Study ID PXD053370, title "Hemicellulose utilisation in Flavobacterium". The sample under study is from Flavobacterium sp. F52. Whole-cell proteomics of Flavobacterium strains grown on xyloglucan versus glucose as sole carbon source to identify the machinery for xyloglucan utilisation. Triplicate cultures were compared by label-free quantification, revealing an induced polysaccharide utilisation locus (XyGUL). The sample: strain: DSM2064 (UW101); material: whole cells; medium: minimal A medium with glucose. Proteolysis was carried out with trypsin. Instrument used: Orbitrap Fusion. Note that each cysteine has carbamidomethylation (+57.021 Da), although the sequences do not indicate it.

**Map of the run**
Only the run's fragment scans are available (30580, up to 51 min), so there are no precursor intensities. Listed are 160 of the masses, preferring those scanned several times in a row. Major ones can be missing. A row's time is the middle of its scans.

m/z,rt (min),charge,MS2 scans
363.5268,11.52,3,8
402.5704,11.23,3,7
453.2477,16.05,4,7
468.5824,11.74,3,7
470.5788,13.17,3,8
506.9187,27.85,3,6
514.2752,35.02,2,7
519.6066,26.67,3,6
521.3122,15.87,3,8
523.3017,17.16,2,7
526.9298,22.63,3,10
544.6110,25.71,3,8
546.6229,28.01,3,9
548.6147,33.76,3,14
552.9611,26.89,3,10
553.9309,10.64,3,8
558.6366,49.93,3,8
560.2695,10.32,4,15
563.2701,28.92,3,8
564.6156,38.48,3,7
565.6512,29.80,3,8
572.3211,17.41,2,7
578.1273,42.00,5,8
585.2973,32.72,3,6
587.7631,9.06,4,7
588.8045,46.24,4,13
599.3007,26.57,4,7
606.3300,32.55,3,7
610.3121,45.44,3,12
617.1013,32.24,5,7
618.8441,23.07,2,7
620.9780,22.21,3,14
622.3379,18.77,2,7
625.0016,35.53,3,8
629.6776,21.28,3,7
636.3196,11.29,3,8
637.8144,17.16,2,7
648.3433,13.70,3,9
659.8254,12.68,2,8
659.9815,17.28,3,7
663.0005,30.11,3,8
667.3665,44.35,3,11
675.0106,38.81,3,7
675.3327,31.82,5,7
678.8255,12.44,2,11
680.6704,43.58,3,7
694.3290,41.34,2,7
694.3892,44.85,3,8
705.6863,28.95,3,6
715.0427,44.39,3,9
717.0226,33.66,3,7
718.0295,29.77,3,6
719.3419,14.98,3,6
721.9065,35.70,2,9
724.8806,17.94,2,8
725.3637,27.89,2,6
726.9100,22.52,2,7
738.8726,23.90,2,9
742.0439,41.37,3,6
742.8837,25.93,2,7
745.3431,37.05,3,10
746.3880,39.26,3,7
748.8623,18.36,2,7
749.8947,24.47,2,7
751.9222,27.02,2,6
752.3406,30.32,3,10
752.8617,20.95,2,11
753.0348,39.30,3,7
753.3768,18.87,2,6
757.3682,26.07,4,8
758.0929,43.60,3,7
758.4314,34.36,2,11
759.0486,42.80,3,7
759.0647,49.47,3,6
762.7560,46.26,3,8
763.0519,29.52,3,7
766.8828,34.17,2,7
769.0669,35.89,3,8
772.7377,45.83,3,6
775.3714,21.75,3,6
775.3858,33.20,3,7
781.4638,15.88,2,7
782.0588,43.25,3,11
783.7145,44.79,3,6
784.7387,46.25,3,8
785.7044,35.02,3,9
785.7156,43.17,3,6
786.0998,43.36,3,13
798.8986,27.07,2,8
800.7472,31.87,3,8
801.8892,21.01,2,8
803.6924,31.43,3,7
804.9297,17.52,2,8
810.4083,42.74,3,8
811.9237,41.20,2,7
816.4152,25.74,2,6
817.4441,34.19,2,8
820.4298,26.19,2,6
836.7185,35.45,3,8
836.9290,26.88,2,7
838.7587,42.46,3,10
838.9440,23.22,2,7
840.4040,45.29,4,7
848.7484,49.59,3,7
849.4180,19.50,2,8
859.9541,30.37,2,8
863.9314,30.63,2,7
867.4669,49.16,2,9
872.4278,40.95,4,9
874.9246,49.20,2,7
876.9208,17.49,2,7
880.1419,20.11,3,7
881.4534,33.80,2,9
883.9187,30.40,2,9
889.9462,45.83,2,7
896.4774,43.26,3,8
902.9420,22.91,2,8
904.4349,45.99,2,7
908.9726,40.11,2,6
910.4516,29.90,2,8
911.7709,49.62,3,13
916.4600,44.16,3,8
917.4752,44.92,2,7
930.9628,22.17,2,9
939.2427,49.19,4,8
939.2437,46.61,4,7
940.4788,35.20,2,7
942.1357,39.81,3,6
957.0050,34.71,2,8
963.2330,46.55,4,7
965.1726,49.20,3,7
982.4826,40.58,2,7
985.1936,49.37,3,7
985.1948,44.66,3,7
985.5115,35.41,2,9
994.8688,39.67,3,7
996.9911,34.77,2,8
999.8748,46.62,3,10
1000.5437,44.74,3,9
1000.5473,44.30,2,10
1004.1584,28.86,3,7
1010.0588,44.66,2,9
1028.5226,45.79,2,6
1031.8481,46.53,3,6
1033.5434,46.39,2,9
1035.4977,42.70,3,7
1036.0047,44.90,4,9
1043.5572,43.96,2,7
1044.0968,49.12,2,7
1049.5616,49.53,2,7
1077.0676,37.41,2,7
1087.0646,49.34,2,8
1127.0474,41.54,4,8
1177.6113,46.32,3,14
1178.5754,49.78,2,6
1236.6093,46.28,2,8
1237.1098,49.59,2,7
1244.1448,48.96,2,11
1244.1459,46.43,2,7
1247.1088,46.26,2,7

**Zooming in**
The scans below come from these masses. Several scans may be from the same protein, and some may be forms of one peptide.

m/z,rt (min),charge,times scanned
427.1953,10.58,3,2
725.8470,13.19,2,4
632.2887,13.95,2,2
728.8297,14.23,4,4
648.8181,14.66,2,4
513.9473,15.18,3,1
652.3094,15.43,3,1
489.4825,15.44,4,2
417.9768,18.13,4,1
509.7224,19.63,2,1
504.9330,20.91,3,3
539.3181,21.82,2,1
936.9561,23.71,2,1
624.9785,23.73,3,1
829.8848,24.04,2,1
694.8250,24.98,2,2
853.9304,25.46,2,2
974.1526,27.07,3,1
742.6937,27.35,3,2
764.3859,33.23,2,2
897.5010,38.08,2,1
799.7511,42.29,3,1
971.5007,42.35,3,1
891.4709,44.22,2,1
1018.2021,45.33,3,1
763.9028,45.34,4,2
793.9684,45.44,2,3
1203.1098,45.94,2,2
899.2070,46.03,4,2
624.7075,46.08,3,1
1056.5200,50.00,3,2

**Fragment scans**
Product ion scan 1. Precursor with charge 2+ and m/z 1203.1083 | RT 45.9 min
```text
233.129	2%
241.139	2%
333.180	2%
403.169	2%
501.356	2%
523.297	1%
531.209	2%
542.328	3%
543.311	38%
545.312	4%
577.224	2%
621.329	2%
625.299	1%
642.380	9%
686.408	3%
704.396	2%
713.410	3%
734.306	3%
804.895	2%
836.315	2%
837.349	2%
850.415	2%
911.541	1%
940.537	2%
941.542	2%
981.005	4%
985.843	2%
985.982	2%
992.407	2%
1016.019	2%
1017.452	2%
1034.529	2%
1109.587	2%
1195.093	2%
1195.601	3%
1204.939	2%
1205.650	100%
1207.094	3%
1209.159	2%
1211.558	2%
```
Top candidate: GFGDAEMQGVNLFVNLAVPIADK, probability 90%
Fragment matches: 333.18 y3, 543.31 y5, 577.22 b6, 642.38 y6, 713.41 y7, 836.32 b8, 940.54 y9, 941.54 y9 iso1, 992.41 b10

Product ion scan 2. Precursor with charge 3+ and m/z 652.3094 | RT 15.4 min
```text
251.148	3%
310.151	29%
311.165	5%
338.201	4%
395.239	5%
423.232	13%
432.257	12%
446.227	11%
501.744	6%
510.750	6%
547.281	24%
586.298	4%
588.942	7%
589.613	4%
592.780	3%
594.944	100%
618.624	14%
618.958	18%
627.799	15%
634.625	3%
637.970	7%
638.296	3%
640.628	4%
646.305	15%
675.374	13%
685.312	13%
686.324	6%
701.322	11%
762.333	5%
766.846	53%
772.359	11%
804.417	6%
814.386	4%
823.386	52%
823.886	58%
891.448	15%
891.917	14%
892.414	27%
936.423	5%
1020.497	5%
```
Top candidate: TAHLYDAYESEKDKER, probability 99%
Fragment matches: 251.15 int(HL), 310.15 b3, 395.24 a4, 423.23 b4, 432.26 y3, 446.23 y7(2+), 501.74 y8-H2O(2+), 510.75 y8(2+), 547.28 y4, 586.30 b5, 594.94 y14(3+), 618.62 y15(3+), 618.96 y15(3+) iso1, 627.80 y10(2+), 646.31 p-H2O(3+), 675.37 y5, 685.31 y11(2+), 701.32 b6, 762.33 b13(2+), 766.85 y12(2+), 772.36 b7, 804.42 y6, 814.39 y13-H2O(2+), 823.39 y13(2+), 823.89 y13(2+) iso1, 891.45 y7, 891.92 y14(2+), 892.41 y14(2+) iso1, 1020.50 y8

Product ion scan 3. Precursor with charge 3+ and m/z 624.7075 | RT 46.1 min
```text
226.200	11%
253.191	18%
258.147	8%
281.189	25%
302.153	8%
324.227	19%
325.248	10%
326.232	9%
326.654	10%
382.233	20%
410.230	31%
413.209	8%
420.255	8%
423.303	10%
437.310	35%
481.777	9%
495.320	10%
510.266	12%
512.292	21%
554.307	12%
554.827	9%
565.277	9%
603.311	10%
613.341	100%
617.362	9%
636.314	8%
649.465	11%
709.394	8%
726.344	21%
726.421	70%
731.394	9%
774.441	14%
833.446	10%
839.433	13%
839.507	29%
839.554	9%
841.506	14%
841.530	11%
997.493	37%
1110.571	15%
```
Top candidate: IIVPILILSALDTPHEK, probability 99%
Fragment matches: 258.15 y2-H2O, 413.21 y3, 423.30 b4, 510.27 y4, 649.47 b6, 726.34 y6, 839.43 y7, 997.49 y9, 1110.57 y10

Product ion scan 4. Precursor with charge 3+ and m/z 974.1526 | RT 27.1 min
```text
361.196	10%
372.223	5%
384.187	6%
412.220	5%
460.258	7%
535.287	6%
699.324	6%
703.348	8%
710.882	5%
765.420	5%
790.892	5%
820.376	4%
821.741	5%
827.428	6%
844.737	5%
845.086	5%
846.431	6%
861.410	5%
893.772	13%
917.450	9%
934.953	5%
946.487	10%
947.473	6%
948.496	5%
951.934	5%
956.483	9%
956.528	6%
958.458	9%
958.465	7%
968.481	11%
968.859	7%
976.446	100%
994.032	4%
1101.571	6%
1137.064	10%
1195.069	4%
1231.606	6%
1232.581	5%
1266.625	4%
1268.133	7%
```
Top candidate: AVAFASTAESDKQLVFENPKHDYPQK, probability 60%; else anything else, probability 40%
Fragment matches: 372.22 y3, 460.26 b5, 535.29 y4, 893.77 y23(3+), 917.45 y24(3+), 968.48 p-NH3(3+), 1137.06 y19(2+), 1266.63 y22(2+)

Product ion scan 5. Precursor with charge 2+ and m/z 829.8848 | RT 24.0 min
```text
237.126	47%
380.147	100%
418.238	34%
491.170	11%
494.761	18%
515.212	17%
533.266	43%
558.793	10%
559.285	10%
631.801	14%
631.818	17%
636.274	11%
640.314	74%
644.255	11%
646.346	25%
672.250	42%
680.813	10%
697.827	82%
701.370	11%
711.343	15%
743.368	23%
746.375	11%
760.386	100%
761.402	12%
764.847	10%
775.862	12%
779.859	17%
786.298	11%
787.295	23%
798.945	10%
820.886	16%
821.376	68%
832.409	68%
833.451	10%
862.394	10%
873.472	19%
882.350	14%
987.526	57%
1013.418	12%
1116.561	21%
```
Top candidate: TYDYENINIDKDR, probability 99%
Fragment matches: 237.13 a2, 380.15 b3, 418.24 y3, 533.27 y4, 558.79 y9(2+), 631.80 y10-NH3(2+), 640.31 y10(2+), 644.26 a5, 646.35 y5, 672.25 b5, 697.83 y11(2+), 743.37 y6-NH3, 760.39 y6, 786.30 b6, 820.89 p-H2O(2+), 821.38 p-NH3(2+), 873.47 y7, 882.35 b7-NH3, 987.53 y8, 1013.42 b8, 1116.56 y9

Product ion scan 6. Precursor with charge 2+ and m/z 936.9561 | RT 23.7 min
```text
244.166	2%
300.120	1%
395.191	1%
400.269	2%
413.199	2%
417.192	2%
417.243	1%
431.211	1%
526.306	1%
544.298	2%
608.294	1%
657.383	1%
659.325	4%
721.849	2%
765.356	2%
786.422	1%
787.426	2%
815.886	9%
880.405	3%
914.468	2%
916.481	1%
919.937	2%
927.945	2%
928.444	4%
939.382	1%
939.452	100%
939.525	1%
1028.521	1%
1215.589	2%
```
Top candidate: IETSIDGENQEAWRPK, probability 99%
Fragment matches: 244.17 y2, 400.27 y3, 413.20 b4-H2O, 417.19 int(TSID), 431.21 b4, 544.30 b5, 657.38 y5, 659.33 b6, 721.85 y12(2+), 765.36 y13(2+), 786.42 y6, 815.89 y14(2+), 880.41 y15(2+), 914.47 y7, 927.95 p-H2O(2+), 928.44 p-NH3(2+), 1028.52 y8

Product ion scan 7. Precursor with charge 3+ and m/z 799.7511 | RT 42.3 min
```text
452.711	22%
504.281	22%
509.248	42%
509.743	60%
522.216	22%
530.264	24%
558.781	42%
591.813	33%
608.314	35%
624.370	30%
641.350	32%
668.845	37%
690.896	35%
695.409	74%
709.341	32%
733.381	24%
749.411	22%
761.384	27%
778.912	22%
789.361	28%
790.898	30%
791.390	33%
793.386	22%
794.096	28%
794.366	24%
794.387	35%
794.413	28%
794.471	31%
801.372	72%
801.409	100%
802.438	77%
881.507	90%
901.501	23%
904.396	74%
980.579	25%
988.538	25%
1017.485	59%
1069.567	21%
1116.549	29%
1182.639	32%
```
Top candidate: KMNNVAMDIVVDSVSVATTFKK, probability 99%
Fragment matches: 452.71 b8(2+), 509.25 b9(2+), 558.78 b10(2+), 591.81 y11(2+), 608.31 b11(2+), 624.37 y5, 641.35 y12(2+), 690.90 y13(2+), 695.41 y6, 709.34 b13(2+), 761.38 a7, 789.36 b7, 793.39 b15-H2O(2+), 794.47 y7, 881.51 y8, 904.40 b8, 980.58 y9, 1017.49 b9, 1069.57 y20(2+), 1116.55 b10, 1182.64 y11

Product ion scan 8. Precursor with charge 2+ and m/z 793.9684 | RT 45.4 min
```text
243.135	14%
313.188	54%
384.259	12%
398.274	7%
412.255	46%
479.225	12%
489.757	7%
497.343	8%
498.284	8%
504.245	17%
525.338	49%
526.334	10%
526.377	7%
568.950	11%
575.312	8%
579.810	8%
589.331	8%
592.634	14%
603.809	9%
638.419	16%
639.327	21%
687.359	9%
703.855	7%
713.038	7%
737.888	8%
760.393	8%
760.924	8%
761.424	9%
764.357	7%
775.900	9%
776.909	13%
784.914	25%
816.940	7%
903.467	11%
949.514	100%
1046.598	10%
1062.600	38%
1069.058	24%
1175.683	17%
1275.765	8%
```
Top candidate: AQIVILPIFLGSGMK, probability 90%
Fragment matches: 313.19 b3, 384.26 a4, 412.26 b4, 479.23 y5, 497.34 a5, 525.34 b5, 638.42 b6, 949.51 y9, 1062.60 y10, 1175.68 y11

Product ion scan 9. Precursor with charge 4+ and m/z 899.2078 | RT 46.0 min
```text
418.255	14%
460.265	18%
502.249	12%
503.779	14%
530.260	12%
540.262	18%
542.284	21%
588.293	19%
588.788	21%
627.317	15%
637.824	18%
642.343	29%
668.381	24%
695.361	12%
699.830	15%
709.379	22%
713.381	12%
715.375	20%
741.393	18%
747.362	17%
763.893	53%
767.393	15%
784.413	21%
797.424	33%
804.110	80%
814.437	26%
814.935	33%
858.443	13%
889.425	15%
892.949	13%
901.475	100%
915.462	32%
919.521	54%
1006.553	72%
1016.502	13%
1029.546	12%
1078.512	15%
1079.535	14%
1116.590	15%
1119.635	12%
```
Top candidate: ITEANIAAMYPVIADEYTPFYTLSPLQASYIK, probability 90%
Fragment matches: 460.27 y8(2+), 503.78 y9(2+), 642.34 b6, 695.36 b7-H2O, 709.38 y6, 713.38 b7, 767.39 b8-NH3, 784.41 b8, 814.44 y14(2+), 814.94 y14(2+) iso1, 915.46 b9, 919.52 y8, 1006.55 y9, 1078.51 b10, 1119.64 y10

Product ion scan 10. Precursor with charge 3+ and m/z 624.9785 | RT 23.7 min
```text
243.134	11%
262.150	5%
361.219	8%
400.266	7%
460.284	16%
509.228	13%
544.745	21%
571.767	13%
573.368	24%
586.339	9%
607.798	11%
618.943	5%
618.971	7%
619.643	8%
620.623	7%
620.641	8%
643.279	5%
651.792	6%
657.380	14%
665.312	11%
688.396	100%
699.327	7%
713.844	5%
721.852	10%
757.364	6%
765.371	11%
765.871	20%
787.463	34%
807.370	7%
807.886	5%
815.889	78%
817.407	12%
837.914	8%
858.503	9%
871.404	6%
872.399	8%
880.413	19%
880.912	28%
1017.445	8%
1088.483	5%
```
Same neutral mass as scan 6, in a different charge state and at about the same time. The peaks in common include scan 6's y3, y5, y12(2+), y13(2+), y14(2+) and y15(2+).
Top candidate: IETSIDGENQEAWRPK, probability 90%
Fragment matches: 243.13 b2, 400.27 y3, 586.34 y4, 607.80 y10(2+), 618.97 p-H2O(3+), 657.38 y5, 665.31 y11(2+), 721.85 y12(2+), 765.37 y13(2+), 765.87 y13(2+) iso1, 807.37 y14-NH3(2+), 815.89 y14(2+), 871.40 y15-H2O(2+), 880.41 y15(2+), 880.91 y15(2+) iso1
Likely also present: TVKGEDSEGNAVDIVVSR (3+, m/z 625.65): 262.15 y2, 361.22 y3, 460.28 y4, 573.37 y5, 688.40 y6, 787.46 y7, 858.50 y8, 1017.45 b10, 1088.48 b11

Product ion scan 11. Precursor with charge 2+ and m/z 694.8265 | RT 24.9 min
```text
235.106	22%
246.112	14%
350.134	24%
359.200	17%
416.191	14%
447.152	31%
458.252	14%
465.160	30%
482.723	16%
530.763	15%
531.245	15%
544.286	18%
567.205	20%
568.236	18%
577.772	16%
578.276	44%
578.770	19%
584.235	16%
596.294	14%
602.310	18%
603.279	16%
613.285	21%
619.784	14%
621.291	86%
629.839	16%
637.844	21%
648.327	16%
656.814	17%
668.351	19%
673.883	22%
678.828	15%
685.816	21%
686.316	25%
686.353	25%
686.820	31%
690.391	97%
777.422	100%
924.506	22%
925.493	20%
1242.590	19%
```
Top candidate: FSDDFSPNGFKK, probability 99%
Fragment matches: 235.11 b2, 350.13 b3, 416.19 int(PNGF), 447.15 b4-H2O, 465.16 b4, 544.29 int(PNGFK), 577.77 y10(2+), 621.29 y11(2+), 685.82 p-H2O(2+), 686.32 p-NH3(2+), 686.82 p-NH3(2+) iso1, 690.39 y6, 777.42 y7

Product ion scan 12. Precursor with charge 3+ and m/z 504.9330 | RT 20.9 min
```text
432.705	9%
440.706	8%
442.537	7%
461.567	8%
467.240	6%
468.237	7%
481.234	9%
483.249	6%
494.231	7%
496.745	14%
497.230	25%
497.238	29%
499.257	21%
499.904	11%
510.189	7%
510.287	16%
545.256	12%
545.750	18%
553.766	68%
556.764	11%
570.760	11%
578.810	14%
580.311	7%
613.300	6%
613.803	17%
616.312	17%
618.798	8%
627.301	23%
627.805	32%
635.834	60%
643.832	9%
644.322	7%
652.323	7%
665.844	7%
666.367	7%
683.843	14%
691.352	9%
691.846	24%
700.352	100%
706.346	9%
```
Top candidate: IENHRDNLNFLK, probability 99%
Protein: Magnesium transport protein CorA (corA, A0ABY0LG41, Flavobacterium anhuiense)
Fragment matches: 467.24 y11(3+), 494.23 b4, 496.75 b8(2+), 499.26 p-NH3(3+), 510.29 y8(2+), 545.26 b9-NH3(2+), 553.77 b9(2+), 578.81 y9(2+), 627.30 b10(2+), 627.81 b10(2+) iso1, 635.83 y10(2+), 683.84 b11(2+), 691.35 y11-H2O(2+), 691.85 y11-NH3(2+), 700.35 y11(2+)

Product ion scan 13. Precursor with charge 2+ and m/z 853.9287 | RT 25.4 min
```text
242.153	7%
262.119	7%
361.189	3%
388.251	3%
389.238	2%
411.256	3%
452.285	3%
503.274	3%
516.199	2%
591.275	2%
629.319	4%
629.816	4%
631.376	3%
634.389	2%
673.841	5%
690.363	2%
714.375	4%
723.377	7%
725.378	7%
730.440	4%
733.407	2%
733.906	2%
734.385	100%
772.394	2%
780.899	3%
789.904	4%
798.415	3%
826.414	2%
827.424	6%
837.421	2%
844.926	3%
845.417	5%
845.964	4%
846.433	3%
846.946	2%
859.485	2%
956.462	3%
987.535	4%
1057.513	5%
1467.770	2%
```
Top candidate: FNVTEEQEVKDAVAK, probability 99%
Fragment matches: 262.12 b2, 361.19 b3, 388.25 y4, 503.27 y5, 591.28 b5, 631.38 y6, 673.84 y12(2+), 714.38 y13-H2O(2+), 723.38 y13(2+), 730.44 y7, 844.93 p-H2O(2+), 845.42 p-NH3(2+), 859.49 y8, 987.54 y9

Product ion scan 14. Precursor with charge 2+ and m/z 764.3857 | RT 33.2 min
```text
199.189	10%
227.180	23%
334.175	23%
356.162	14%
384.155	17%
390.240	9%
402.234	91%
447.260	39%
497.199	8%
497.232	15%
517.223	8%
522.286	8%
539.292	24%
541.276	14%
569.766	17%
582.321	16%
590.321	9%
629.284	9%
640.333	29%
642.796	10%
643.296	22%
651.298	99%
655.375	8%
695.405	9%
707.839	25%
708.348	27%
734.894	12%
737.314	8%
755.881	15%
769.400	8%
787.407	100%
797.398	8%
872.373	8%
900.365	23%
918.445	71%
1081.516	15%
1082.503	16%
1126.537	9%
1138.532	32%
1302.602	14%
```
Top candidate: LLYGYMFTHPGTK, probability 99%
Protein: 1,4-alpha-glucan branching enzyme GlgB (glgB, A0AAC9D2D4, Flavobacterium anhuiense)
Fragment matches: 227.18 b2, 334.18 int(LYG), 384.16 int(YGY), 390.24 b3, 402.23 y4, 447.26 b4, 517.22 int(MFTH), 539.29 y5, 569.77 y10(2+), 640.33 y6, 642.80 y11-NH3(2+), 651.30 y11(2+), 707.84 y12(2+), 755.88 p-NH3(2+), 769.40 y7-H2O, 787.41 y7, 918.45 y8, 1081.52 y9, 1126.54 b9, 1138.53 y10

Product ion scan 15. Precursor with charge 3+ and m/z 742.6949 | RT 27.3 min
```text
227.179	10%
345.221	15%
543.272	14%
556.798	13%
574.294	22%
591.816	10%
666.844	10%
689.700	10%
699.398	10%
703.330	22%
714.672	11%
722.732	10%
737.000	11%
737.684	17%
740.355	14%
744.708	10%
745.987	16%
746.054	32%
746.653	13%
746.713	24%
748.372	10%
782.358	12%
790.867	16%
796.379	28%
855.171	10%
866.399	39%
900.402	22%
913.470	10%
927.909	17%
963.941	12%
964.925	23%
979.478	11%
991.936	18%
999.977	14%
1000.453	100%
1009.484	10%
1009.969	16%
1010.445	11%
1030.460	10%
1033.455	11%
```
Top candidate: ILAEENDKNLGYYENDGLR, probability 90%
Fragment matches: 227.18 b2, 345.22 y3, 574.29 y5, 703.33 y6, 866.40 y7, 900.40 y15(2+), 913.47 b8, 964.93 y16(2+), 991.94 y17-NH3(2+), 1000.45 y17(2+), 1009.48 b9-H2O

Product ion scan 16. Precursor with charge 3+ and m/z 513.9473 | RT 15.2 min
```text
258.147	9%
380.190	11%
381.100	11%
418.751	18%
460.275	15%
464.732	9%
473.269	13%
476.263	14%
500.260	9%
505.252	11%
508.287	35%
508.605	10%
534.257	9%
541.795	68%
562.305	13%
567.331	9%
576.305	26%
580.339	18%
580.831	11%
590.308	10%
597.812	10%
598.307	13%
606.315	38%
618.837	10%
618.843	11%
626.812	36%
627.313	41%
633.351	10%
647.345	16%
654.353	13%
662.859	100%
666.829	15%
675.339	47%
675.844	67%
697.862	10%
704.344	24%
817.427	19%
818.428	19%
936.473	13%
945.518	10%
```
Top candidate: SKLEHKIDEAIEK, probability 99%
Fragment matches: 258.15 y2-H2O, 380.19 int(LEH), 418.75 b7(2+), 460.28 y4, 473.27 y8(2+), 476.26 b8(2+), 508.29 int(KLEH), 541.80 y9(2+), 576.31 b10(2+), 606.32 y10(2+), 654.35 y11-NH3(2+), 662.86 y11(2+), 704.34 y6, 817.43 y7, 818.43 y7 iso1, 945.52 y8

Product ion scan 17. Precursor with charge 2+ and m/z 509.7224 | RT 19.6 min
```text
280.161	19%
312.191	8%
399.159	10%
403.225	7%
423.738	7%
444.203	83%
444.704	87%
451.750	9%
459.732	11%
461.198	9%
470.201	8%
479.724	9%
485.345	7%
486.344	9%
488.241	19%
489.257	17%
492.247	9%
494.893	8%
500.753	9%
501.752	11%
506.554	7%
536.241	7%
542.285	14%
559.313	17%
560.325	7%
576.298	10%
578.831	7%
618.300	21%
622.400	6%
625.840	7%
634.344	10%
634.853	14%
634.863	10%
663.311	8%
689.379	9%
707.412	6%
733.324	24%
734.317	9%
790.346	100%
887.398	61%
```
Top candidate: MPGDEWQR, probability 99%
Protein: 1,4-alpha-glucan branching enzyme GlgB (glgB, A0AAC9D2D4, Flavobacterium anhuiense)
Fragment matches: 444.20 y7(2+), 444.70 y7(2+) iso1, 489.26 y3, 618.30 y4, 733.32 y5, 790.35 y6, 887.40 y7

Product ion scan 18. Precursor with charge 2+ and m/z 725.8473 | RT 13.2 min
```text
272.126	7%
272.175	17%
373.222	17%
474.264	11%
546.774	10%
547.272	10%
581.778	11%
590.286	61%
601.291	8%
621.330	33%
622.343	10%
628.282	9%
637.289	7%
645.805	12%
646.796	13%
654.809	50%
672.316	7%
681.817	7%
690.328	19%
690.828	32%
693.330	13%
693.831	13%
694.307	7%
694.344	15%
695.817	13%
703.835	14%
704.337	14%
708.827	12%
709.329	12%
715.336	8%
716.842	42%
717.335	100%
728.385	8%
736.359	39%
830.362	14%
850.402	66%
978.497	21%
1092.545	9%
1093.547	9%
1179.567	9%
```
Top candidate: AAESNKNDFTTPR, probability 99%
Protein: Uncharacterized protein (NU08_4247, A0A444VSW8, Flavobacterium anhuiense)
Fragment matches: 272.13 b3, 272.18 y2, 373.22 y3, 474.26 y4, 546.77 y9(2+), 547.27 y9(2+) iso1, 581.78 y10-NH3(2+), 590.29 y10(2+), 601.29 b6, 621.33 y5, 645.81 y11-H2O(2+), 654.81 y11(2+), 681.82 y12-NH3(2+), 690.33 y12(2+), 690.83 y12(2+) iso1, 715.34 b7, 716.84 p-H2O(2+), 717.34 p-NH3(2+), 736.36 y6, 830.36 b8, 850.40 y7, 978.50 y8, 1092.55 y9, 1093.55 y9 iso1, 1179.57 y10

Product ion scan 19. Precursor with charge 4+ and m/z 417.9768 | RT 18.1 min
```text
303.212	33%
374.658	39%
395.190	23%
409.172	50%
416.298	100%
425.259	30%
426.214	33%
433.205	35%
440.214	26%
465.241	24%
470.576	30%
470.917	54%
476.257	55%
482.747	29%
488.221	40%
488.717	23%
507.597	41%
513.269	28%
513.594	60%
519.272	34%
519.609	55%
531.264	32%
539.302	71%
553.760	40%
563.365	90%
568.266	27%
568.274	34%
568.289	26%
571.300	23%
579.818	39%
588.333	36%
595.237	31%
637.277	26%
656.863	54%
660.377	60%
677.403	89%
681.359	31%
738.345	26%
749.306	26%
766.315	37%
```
Relative to scan 12, the neutral mass is about 156.10 Da heavier. Recurring here: that scan's b9(2+). Shifted by that mass, divided by the ion's charge: that scan's y8(2+) to 588.33 (y9(2+) here), y9(2+) to 656.86 (y10(2+) here), y11(3+) to 519.27 (y12(3+) here).
Top candidate: IENHRDNLNFLKR, probability 99%
Protein: Magnesium transport protein CorA (corA, A0ABY0LG41, Flavobacterium anhuiense)
Fragment matches: 303.21 y2, 416.30 y3, 476.26 y11(3+), 519.27 y12(3+), 519.61 y12(3+) iso1, 553.76 b9(2+), 563.37 y4, 579.82 y9-NH3(2+), 588.33 y9(2+), 656.86 y10(2+), 660.38 y5-NH3, 677.40 y5

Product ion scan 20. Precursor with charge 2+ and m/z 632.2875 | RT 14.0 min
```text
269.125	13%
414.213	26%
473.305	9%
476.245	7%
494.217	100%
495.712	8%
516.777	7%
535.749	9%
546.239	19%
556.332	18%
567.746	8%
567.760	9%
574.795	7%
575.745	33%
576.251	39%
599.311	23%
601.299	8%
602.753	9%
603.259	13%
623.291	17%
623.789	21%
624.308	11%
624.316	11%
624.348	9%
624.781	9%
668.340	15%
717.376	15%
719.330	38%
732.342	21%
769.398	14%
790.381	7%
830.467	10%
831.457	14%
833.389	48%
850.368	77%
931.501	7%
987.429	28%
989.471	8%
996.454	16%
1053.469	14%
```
Top candidate: IYHMNEEATR, probability 90%
Protein: DUF4254 domain-containing protein (BWK62_05925, A0A246GBN7, Flavobacterium columnare)
Fragment matches: 414.21 b3, 476.25 y4, 494.22 y8(2+), 575.75 y9(2+), 576.25 y9(2+) iso1, 623.29 p-H2O(2+), 623.79 p-H2O(2+) iso1, 719.33 y6, 850.37 y7, 987.43 y8

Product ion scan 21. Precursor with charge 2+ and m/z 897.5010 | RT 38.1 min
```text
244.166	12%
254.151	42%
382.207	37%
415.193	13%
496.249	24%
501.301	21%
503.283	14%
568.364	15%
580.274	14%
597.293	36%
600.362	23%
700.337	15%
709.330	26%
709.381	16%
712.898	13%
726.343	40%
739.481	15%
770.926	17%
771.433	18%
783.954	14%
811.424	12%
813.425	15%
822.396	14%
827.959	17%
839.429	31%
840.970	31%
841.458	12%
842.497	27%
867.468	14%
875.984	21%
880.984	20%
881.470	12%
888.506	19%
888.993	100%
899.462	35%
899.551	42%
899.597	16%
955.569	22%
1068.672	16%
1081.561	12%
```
Top candidate: (+26)-LNQNTEIIELVEKPK, probability 90%
Fragment matches: 244.17 y2, 254.15 b2, 382.21 b3, 496.25 b4, 501.30 y4, 580.27 b5-NH3, 597.29 b5, 600.36 y5, 726.34 b6, 770.93 y13(2+), 771.43 y13(2+) iso1, 811.42 a7, 822.40 b7-NH3, 827.96 y14(2+), 839.43 b7, 842.50 y7, 888.51 p-H2O(2+), 888.99 p-NH3(2+), 955.57 y8, 1068.67 y9, 1081.56 b9

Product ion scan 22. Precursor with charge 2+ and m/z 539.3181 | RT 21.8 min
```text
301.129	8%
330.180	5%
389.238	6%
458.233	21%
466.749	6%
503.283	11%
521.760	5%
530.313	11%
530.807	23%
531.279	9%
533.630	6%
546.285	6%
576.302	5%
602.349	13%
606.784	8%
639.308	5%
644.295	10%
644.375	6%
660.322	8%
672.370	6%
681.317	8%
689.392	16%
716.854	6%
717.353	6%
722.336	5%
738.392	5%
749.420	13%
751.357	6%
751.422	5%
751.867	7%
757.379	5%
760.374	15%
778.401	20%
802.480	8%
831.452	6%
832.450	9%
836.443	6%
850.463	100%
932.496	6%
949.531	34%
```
Top candidate: KVTFVNLEK, probability 99%
Fragment matches: 389.24 y3, 503.28 y4, 530.31 p-H2O(2+), 530.81 p-NH3(2+), 602.35 y5, 672.37 b6-NH3, 689.39 b6, 749.42 y6, 802.48 b7, 832.45 y7-H2O, 850.46 y7, 932.50 y8-NH3, 949.53 y8

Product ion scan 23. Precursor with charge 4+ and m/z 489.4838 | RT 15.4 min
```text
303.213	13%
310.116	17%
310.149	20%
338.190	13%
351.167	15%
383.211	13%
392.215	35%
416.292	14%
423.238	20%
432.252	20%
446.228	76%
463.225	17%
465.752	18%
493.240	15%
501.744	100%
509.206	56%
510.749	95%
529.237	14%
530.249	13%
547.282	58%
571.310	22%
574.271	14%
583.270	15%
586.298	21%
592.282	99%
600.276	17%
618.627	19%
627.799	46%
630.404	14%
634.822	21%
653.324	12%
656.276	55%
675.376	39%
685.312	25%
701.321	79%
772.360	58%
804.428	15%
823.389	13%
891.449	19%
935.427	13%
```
The same neutral mass as scan 2, in a different charge state and at about the same time. The peaks in common include that scan's y6, y7, y7(2+), y8(2+), y10(2+), y11(2+), y13(2+) and y15(3+).
Top candidate: TAHLYDAYESEKDKER, probability 99%
Fragment matches: 310.15 b3, 338.19 y5(2+), 351.17 b6(2+), 423.24 b4, 432.25 y3, 446.23 y7(2+), 501.74 y8-H2O(2+), 510.75 y8(2+), 529.24 int(HLYD), 530.25 y4-NH3, 547.28 y4, 583.27 y9-H2O(2+), 586.30 b5, 592.28 y9(2+), 618.63 y15(3+), 627.80 y10(2+), 675.38 y5, 685.31 y11(2+), 701.32 b6, 772.36 b7, 804.43 y6, 823.39 y13(2+), 891.45 y7, 935.43 b8

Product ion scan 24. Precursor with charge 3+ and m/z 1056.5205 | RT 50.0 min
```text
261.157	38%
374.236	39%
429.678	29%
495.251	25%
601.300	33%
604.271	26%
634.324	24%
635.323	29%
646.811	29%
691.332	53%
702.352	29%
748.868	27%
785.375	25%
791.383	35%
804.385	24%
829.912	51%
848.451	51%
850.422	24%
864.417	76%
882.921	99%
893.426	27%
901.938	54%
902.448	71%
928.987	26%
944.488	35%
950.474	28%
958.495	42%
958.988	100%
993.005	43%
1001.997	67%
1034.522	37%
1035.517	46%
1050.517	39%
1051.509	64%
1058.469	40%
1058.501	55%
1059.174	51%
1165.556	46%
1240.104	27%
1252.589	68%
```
Top candidate: IEFDSVIKDELNPSSAGLSMGETIEMINK, probability 90%
Fragment matches: 261.16 y2, 374.24 y3, 634.32 y5, 691.33 b6, 702.35 b12(2+), 848.45 y7, 864.42 b16-H2O(2+), 882.92 y17(2+), 893.43 b17-NH3(2+), 901.94 b17(2+), 958.50 b18(2+), 993.01 b19-H2O(2+), 1002.00 b19(2+), 1034.52 y9, 1035.52 y9 iso1, 1050.52 p-H2O(3+), 1058.50 b20-H2O(2+), 1165.56 y10, 1252.59 y11

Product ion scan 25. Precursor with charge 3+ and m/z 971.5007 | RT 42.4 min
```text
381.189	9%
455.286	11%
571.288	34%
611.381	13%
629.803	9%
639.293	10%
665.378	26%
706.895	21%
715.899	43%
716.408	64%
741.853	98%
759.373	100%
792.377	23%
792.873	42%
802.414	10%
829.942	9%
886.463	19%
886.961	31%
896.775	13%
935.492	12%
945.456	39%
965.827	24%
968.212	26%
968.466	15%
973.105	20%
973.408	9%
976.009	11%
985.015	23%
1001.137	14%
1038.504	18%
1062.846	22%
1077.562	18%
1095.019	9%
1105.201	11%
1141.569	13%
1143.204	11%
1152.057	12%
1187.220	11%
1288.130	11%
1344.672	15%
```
Top candidate: IILDGVINHTGPVTPEDPVWPSDWVR, probability 90%
Protein: Putative alpha glycosidase (NU08_1000, A0A444W384, Flavobacterium anhuiense)
Fragment matches: 455.29 b4, 571.29 y9(2+), 611.38 b6, 639.29 int(PVTPED), 665.38 b13(2+), 706.90 b14-H2O(2+), 715.90 b14(2+), 741.85 y12(2+), 759.37 y6, 792.38 y13(2+), 792.87 y13(2+) iso1, 886.46 b17(2+), 886.96 b17(2+) iso1, 945.46 y7, 965.83 p-NH3(3+), 976.01 b19-NH3(2+), 1077.56 b20(2+), 1095.02 y19(2+), 1141.57 y9

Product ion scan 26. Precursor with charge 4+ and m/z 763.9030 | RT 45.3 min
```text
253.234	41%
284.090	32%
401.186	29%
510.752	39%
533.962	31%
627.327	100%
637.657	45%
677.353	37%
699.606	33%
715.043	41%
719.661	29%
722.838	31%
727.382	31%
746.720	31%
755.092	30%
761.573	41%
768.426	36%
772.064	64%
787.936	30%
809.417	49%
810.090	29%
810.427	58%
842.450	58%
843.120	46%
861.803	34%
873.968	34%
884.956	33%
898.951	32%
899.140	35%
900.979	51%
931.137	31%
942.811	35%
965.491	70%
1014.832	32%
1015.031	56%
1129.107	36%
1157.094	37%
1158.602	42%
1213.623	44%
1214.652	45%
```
Top candidate: IIDEGVLGDLVEAEIHFDRYNPLLSPK, probability 60%; else anything else, probability 40%
Fragment matches: 533.96 y13(3+), 627.33 b6, 809.42 y21(3+), 842.45 y22(3+), 942.81 y25(3+), 1157.09 y20(2+), 1213.62 y21(2+)

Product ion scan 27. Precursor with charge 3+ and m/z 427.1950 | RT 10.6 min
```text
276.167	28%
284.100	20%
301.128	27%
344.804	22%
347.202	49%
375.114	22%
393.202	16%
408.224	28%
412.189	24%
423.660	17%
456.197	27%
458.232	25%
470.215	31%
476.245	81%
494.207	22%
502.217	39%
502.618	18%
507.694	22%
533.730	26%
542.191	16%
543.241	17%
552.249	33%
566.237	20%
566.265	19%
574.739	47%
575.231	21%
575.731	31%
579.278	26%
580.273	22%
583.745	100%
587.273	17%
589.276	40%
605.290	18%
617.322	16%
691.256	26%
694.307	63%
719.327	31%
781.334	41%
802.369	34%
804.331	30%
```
Against scan 20, the neutral mass is about 16.00 Da heavier. Shared peaks include that scan's y4 and y6. Moved by the same mass, divided by the ion's charge: that scan's y8(2+) to 502.22, y9(2+) to 583.75.
Top candidate: IYHM(ox)NEEATR, probability 99%
Protein: DUF4254 domain-containing protein (BWK62_05925, A0A246GBN7, Flavobacterium columnare)
Fragment matches: 276.17 y2, 301.13 int(YH), 347.20 y3, 458.23 y4-H2O, 470.22 y8-CH4SO(2+), 476.25 y4, 502.22 y8(2+), 543.24 b4-H2O, 574.74 y9-H2O(2+), 575.23 y9-NH3(2+), 583.75 y9(2+), 587.27 y5-H2O, 605.29 y5, 719.33 y6, 802.37 y7-CH4SO, 804.33 b6

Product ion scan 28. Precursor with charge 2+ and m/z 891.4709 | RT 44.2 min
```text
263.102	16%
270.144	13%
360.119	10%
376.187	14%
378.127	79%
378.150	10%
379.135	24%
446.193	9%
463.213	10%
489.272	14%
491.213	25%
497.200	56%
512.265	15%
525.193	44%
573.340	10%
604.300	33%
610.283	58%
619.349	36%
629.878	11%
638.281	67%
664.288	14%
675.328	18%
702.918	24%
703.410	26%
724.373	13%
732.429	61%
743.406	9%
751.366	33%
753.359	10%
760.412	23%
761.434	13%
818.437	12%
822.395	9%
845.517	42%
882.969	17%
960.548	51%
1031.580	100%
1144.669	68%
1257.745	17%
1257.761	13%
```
Top candidate: FDDFLLADILNTTKR, probability 99%
Fragment matches: 263.10 b2, 360.12 b3-H2O, 376.19 int(DFL), 378.13 b3, 489.27 int(DFLL), 491.21 int(DDFL), 497.20 a4, 525.19 b4, 610.28 a5, 619.35 y5, 638.28 b5, 702.92 y12(2+), 732.43 y6, 751.37 b6, 822.40 b7, 845.52 y7, 882.97 p-NH3(2+), 960.55 y8, 1031.58 y9, 1144.67 y10, 1257.75 y11

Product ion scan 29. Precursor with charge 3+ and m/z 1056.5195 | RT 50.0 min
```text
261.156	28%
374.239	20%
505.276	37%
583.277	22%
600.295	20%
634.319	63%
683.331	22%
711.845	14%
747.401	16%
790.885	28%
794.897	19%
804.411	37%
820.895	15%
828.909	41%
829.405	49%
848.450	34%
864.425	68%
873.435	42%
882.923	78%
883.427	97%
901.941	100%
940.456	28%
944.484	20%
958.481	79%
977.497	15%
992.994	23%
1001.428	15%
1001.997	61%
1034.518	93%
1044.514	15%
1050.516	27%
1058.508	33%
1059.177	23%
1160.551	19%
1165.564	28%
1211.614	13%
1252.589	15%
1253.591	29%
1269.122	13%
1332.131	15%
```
Same precursor as scan 24 and at about the same time. Recurring here: that scan's y2, y3, y5, y7, y9, y10, y11 and y17(2+).
Top candidate: IEFDSVIKDELNPSSAGLSMGETIEMINK, probability 99%
Fragment matches: 261.16 y2, 374.24 y3, 505.28 y4, 583.28 y10(2+), 634.32 y5, 683.33 y12(2+), 711.85 y13(2+), 747.40 y6, 790.89 y15(2+), 804.41 b7, 828.91 b15-H2O(2+), 829.41 b15-NH3(2+), 848.45 y7, 864.43 b16-H2O(2+), 873.44 b16(2+), 882.92 y17(2+), 883.43 y17(2+) iso1, 901.94 b17(2+), 958.48 b18(2+), 977.50 y8, 992.99 b19-H2O(2+), 1002.00 b19(2+), 1034.52 y9, 1050.52 p-H2O(3+), 1058.51 b20-H2O(2+), 1160.55 b22(2+), 1165.56 y10, 1252.59 y11, 1332.13 b25(2+)

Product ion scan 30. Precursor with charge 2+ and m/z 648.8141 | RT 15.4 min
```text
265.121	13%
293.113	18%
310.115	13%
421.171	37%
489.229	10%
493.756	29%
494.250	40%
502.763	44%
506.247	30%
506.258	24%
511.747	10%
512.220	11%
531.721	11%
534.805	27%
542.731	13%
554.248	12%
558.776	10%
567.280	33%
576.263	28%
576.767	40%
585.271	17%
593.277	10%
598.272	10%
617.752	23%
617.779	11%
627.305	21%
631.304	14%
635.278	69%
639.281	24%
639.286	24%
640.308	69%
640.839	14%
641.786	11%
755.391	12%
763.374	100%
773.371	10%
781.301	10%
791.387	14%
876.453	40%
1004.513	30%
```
Top candidate: YEQLKEEAMR, probability 99%
Fragment matches: 265.12 a2, 293.11 b2, 421.17 b3, 493.76 y8-H2O(2+), 494.25 y8-NH3(2+), 502.76 y8(2+), 558.78 y9-NH3(2+), 567.28 y9(2+), 635.28 y5, 640.31 p-NH3(2+), 763.37 y6, 773.37 b6-H2O, 791.39 b6, 876.45 y7, 1004.51 y8

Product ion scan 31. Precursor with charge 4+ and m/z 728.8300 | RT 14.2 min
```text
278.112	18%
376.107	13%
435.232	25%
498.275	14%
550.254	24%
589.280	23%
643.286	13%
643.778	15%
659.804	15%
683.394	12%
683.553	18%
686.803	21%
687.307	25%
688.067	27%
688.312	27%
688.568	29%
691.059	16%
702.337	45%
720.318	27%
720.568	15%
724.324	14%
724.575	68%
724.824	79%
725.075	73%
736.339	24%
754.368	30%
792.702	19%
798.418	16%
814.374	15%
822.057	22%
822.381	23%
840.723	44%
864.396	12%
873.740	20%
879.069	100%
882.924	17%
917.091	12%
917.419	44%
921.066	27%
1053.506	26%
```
Top candidate: YNNGSDGVPKDHGVVSADDDADGKVHSR at M+1, probability 90%
Fragment matches: 278.11 b2, 435.23 y8(2+), 498.28 y4, 550.25 y10(2+), 643.29 y12(2+), 683.39 y6, 686.80 y13(2+), 687.31 y13(2+) iso1, 702.34 y20(3+), 724.32 p-NH3(4+), 724.58 p-NH3(4+) iso1, 724.82 p-NH3(4+) iso2, 725.08 p-NH3(4+) iso3, 736.34 y14(2+), 754.37 y22(3+), 792.70 y23(3+), 798.42 y7, 814.37 y16(2+), 840.72 y25(3+), 882.92 y17(2+)

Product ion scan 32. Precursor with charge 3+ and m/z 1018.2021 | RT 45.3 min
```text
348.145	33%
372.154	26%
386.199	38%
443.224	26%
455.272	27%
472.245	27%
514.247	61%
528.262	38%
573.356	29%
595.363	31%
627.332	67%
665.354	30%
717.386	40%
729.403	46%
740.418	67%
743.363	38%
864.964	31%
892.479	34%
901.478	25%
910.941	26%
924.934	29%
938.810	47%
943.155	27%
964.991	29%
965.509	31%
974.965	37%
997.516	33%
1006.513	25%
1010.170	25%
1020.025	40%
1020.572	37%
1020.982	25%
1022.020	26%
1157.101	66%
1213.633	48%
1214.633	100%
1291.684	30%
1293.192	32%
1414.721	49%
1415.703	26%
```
Top candidate: IIDEGVLGDLVEAEIHFDRYNPLLSPK, probability 60%; else anything else, probability 40%
Fragment matches: 528.26 b5, 627.33 b6, 740.42 b7, 864.96 y14(2+), 964.99 y16(2+), 1157.10 y20(2+), 1213.63 y21(2+), 1291.68 y23(2+)

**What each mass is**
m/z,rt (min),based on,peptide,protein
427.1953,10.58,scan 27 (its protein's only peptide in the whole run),IYHM(ox)NEEATR,DUF4254 domain-containing protein (A0A246GBN7) (rests on one peptide)
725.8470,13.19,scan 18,AAESNKNDFTTPR,Uncharacterized protein (A0A444VSW8)
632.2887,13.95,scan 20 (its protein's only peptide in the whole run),IYHMNEEATR,DUF4254 domain-containing protein (A0A246GBN7) (rests on one peptide)
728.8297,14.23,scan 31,YNNGSDGVPKDHGVVSADDDADGKVHSR at M+1,-
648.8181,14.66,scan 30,YEQLKEEAMR,-
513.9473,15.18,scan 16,SKLEHKIDEAIEK,-
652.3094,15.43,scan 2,TAHLYDAYESEKDKER,-
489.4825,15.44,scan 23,TAHLYDAYESEKDKER,-
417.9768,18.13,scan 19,IENHRDNLNFLKR,corA
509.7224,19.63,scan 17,MPGDEWQR,glgB
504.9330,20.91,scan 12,IENHRDNLNFLK,corA
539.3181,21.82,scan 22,KVTFVNLEK,-
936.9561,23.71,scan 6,IETSIDGENQEAWRPK,-
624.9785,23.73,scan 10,IETSIDGENQEAWRPK,-
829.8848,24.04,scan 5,TYDYENINIDKDR,-
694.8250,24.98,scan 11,FSDDFSPNGFKK,-
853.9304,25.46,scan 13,FNVTEEQEVKDAVAK,-
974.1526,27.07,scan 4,AVAFASTAESDKQLVFENPKHDYPQK (uncertain),-
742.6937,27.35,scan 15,ILAEENDKNLGYYENDGLR,-
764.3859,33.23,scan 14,LLYGYMFTHPGTK,glgB
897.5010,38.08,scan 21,(+26)-LNQNTEIIELVEKPK,-
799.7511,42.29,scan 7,KMNNVAMDIVVDSVSVATTFKK,-
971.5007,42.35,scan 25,IILDGVINHTGPVTPEDPVWPSDWVR,Putative alpha glycosidase (A0A444W384)
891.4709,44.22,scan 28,FDDFLLADILNTTKR,-
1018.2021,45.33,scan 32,IIDEGVLGDLVEAEIHFDRYNPLLSPK (uncertain),-
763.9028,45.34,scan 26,IIDEGVLGDLVEAEIHFDRYNPLLSPK (uncertain),-
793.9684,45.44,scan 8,AQIVILPIFLGSGMK,-
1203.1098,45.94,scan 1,GFGDAEMQGVNLFVNLAVPIADK,-
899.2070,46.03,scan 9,ITEANIAAMYPVIADEYTPFYTLSPLQASYIK,-
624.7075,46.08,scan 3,IIVPILILSALDTPHEK,-
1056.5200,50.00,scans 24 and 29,IEFDSVIKDELNPSSAGLSMGETIEMINK,-

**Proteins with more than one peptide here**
- Scans 12 and 19: 2 peptides of Magnesium transport protein CorA (corA, A0ABY0LG41, Flavobacterium anhuiense). These scans cover residues 212-224 of its 357 residues.
- Scans 14 and 17: 2 peptides of 1,4-alpha-glucan branching enzyme GlgB (glgB, A0AAC9D2D4, Flavobacterium anhuiense). These scans cover residues 448-455 and 461-473 of its 635 residues.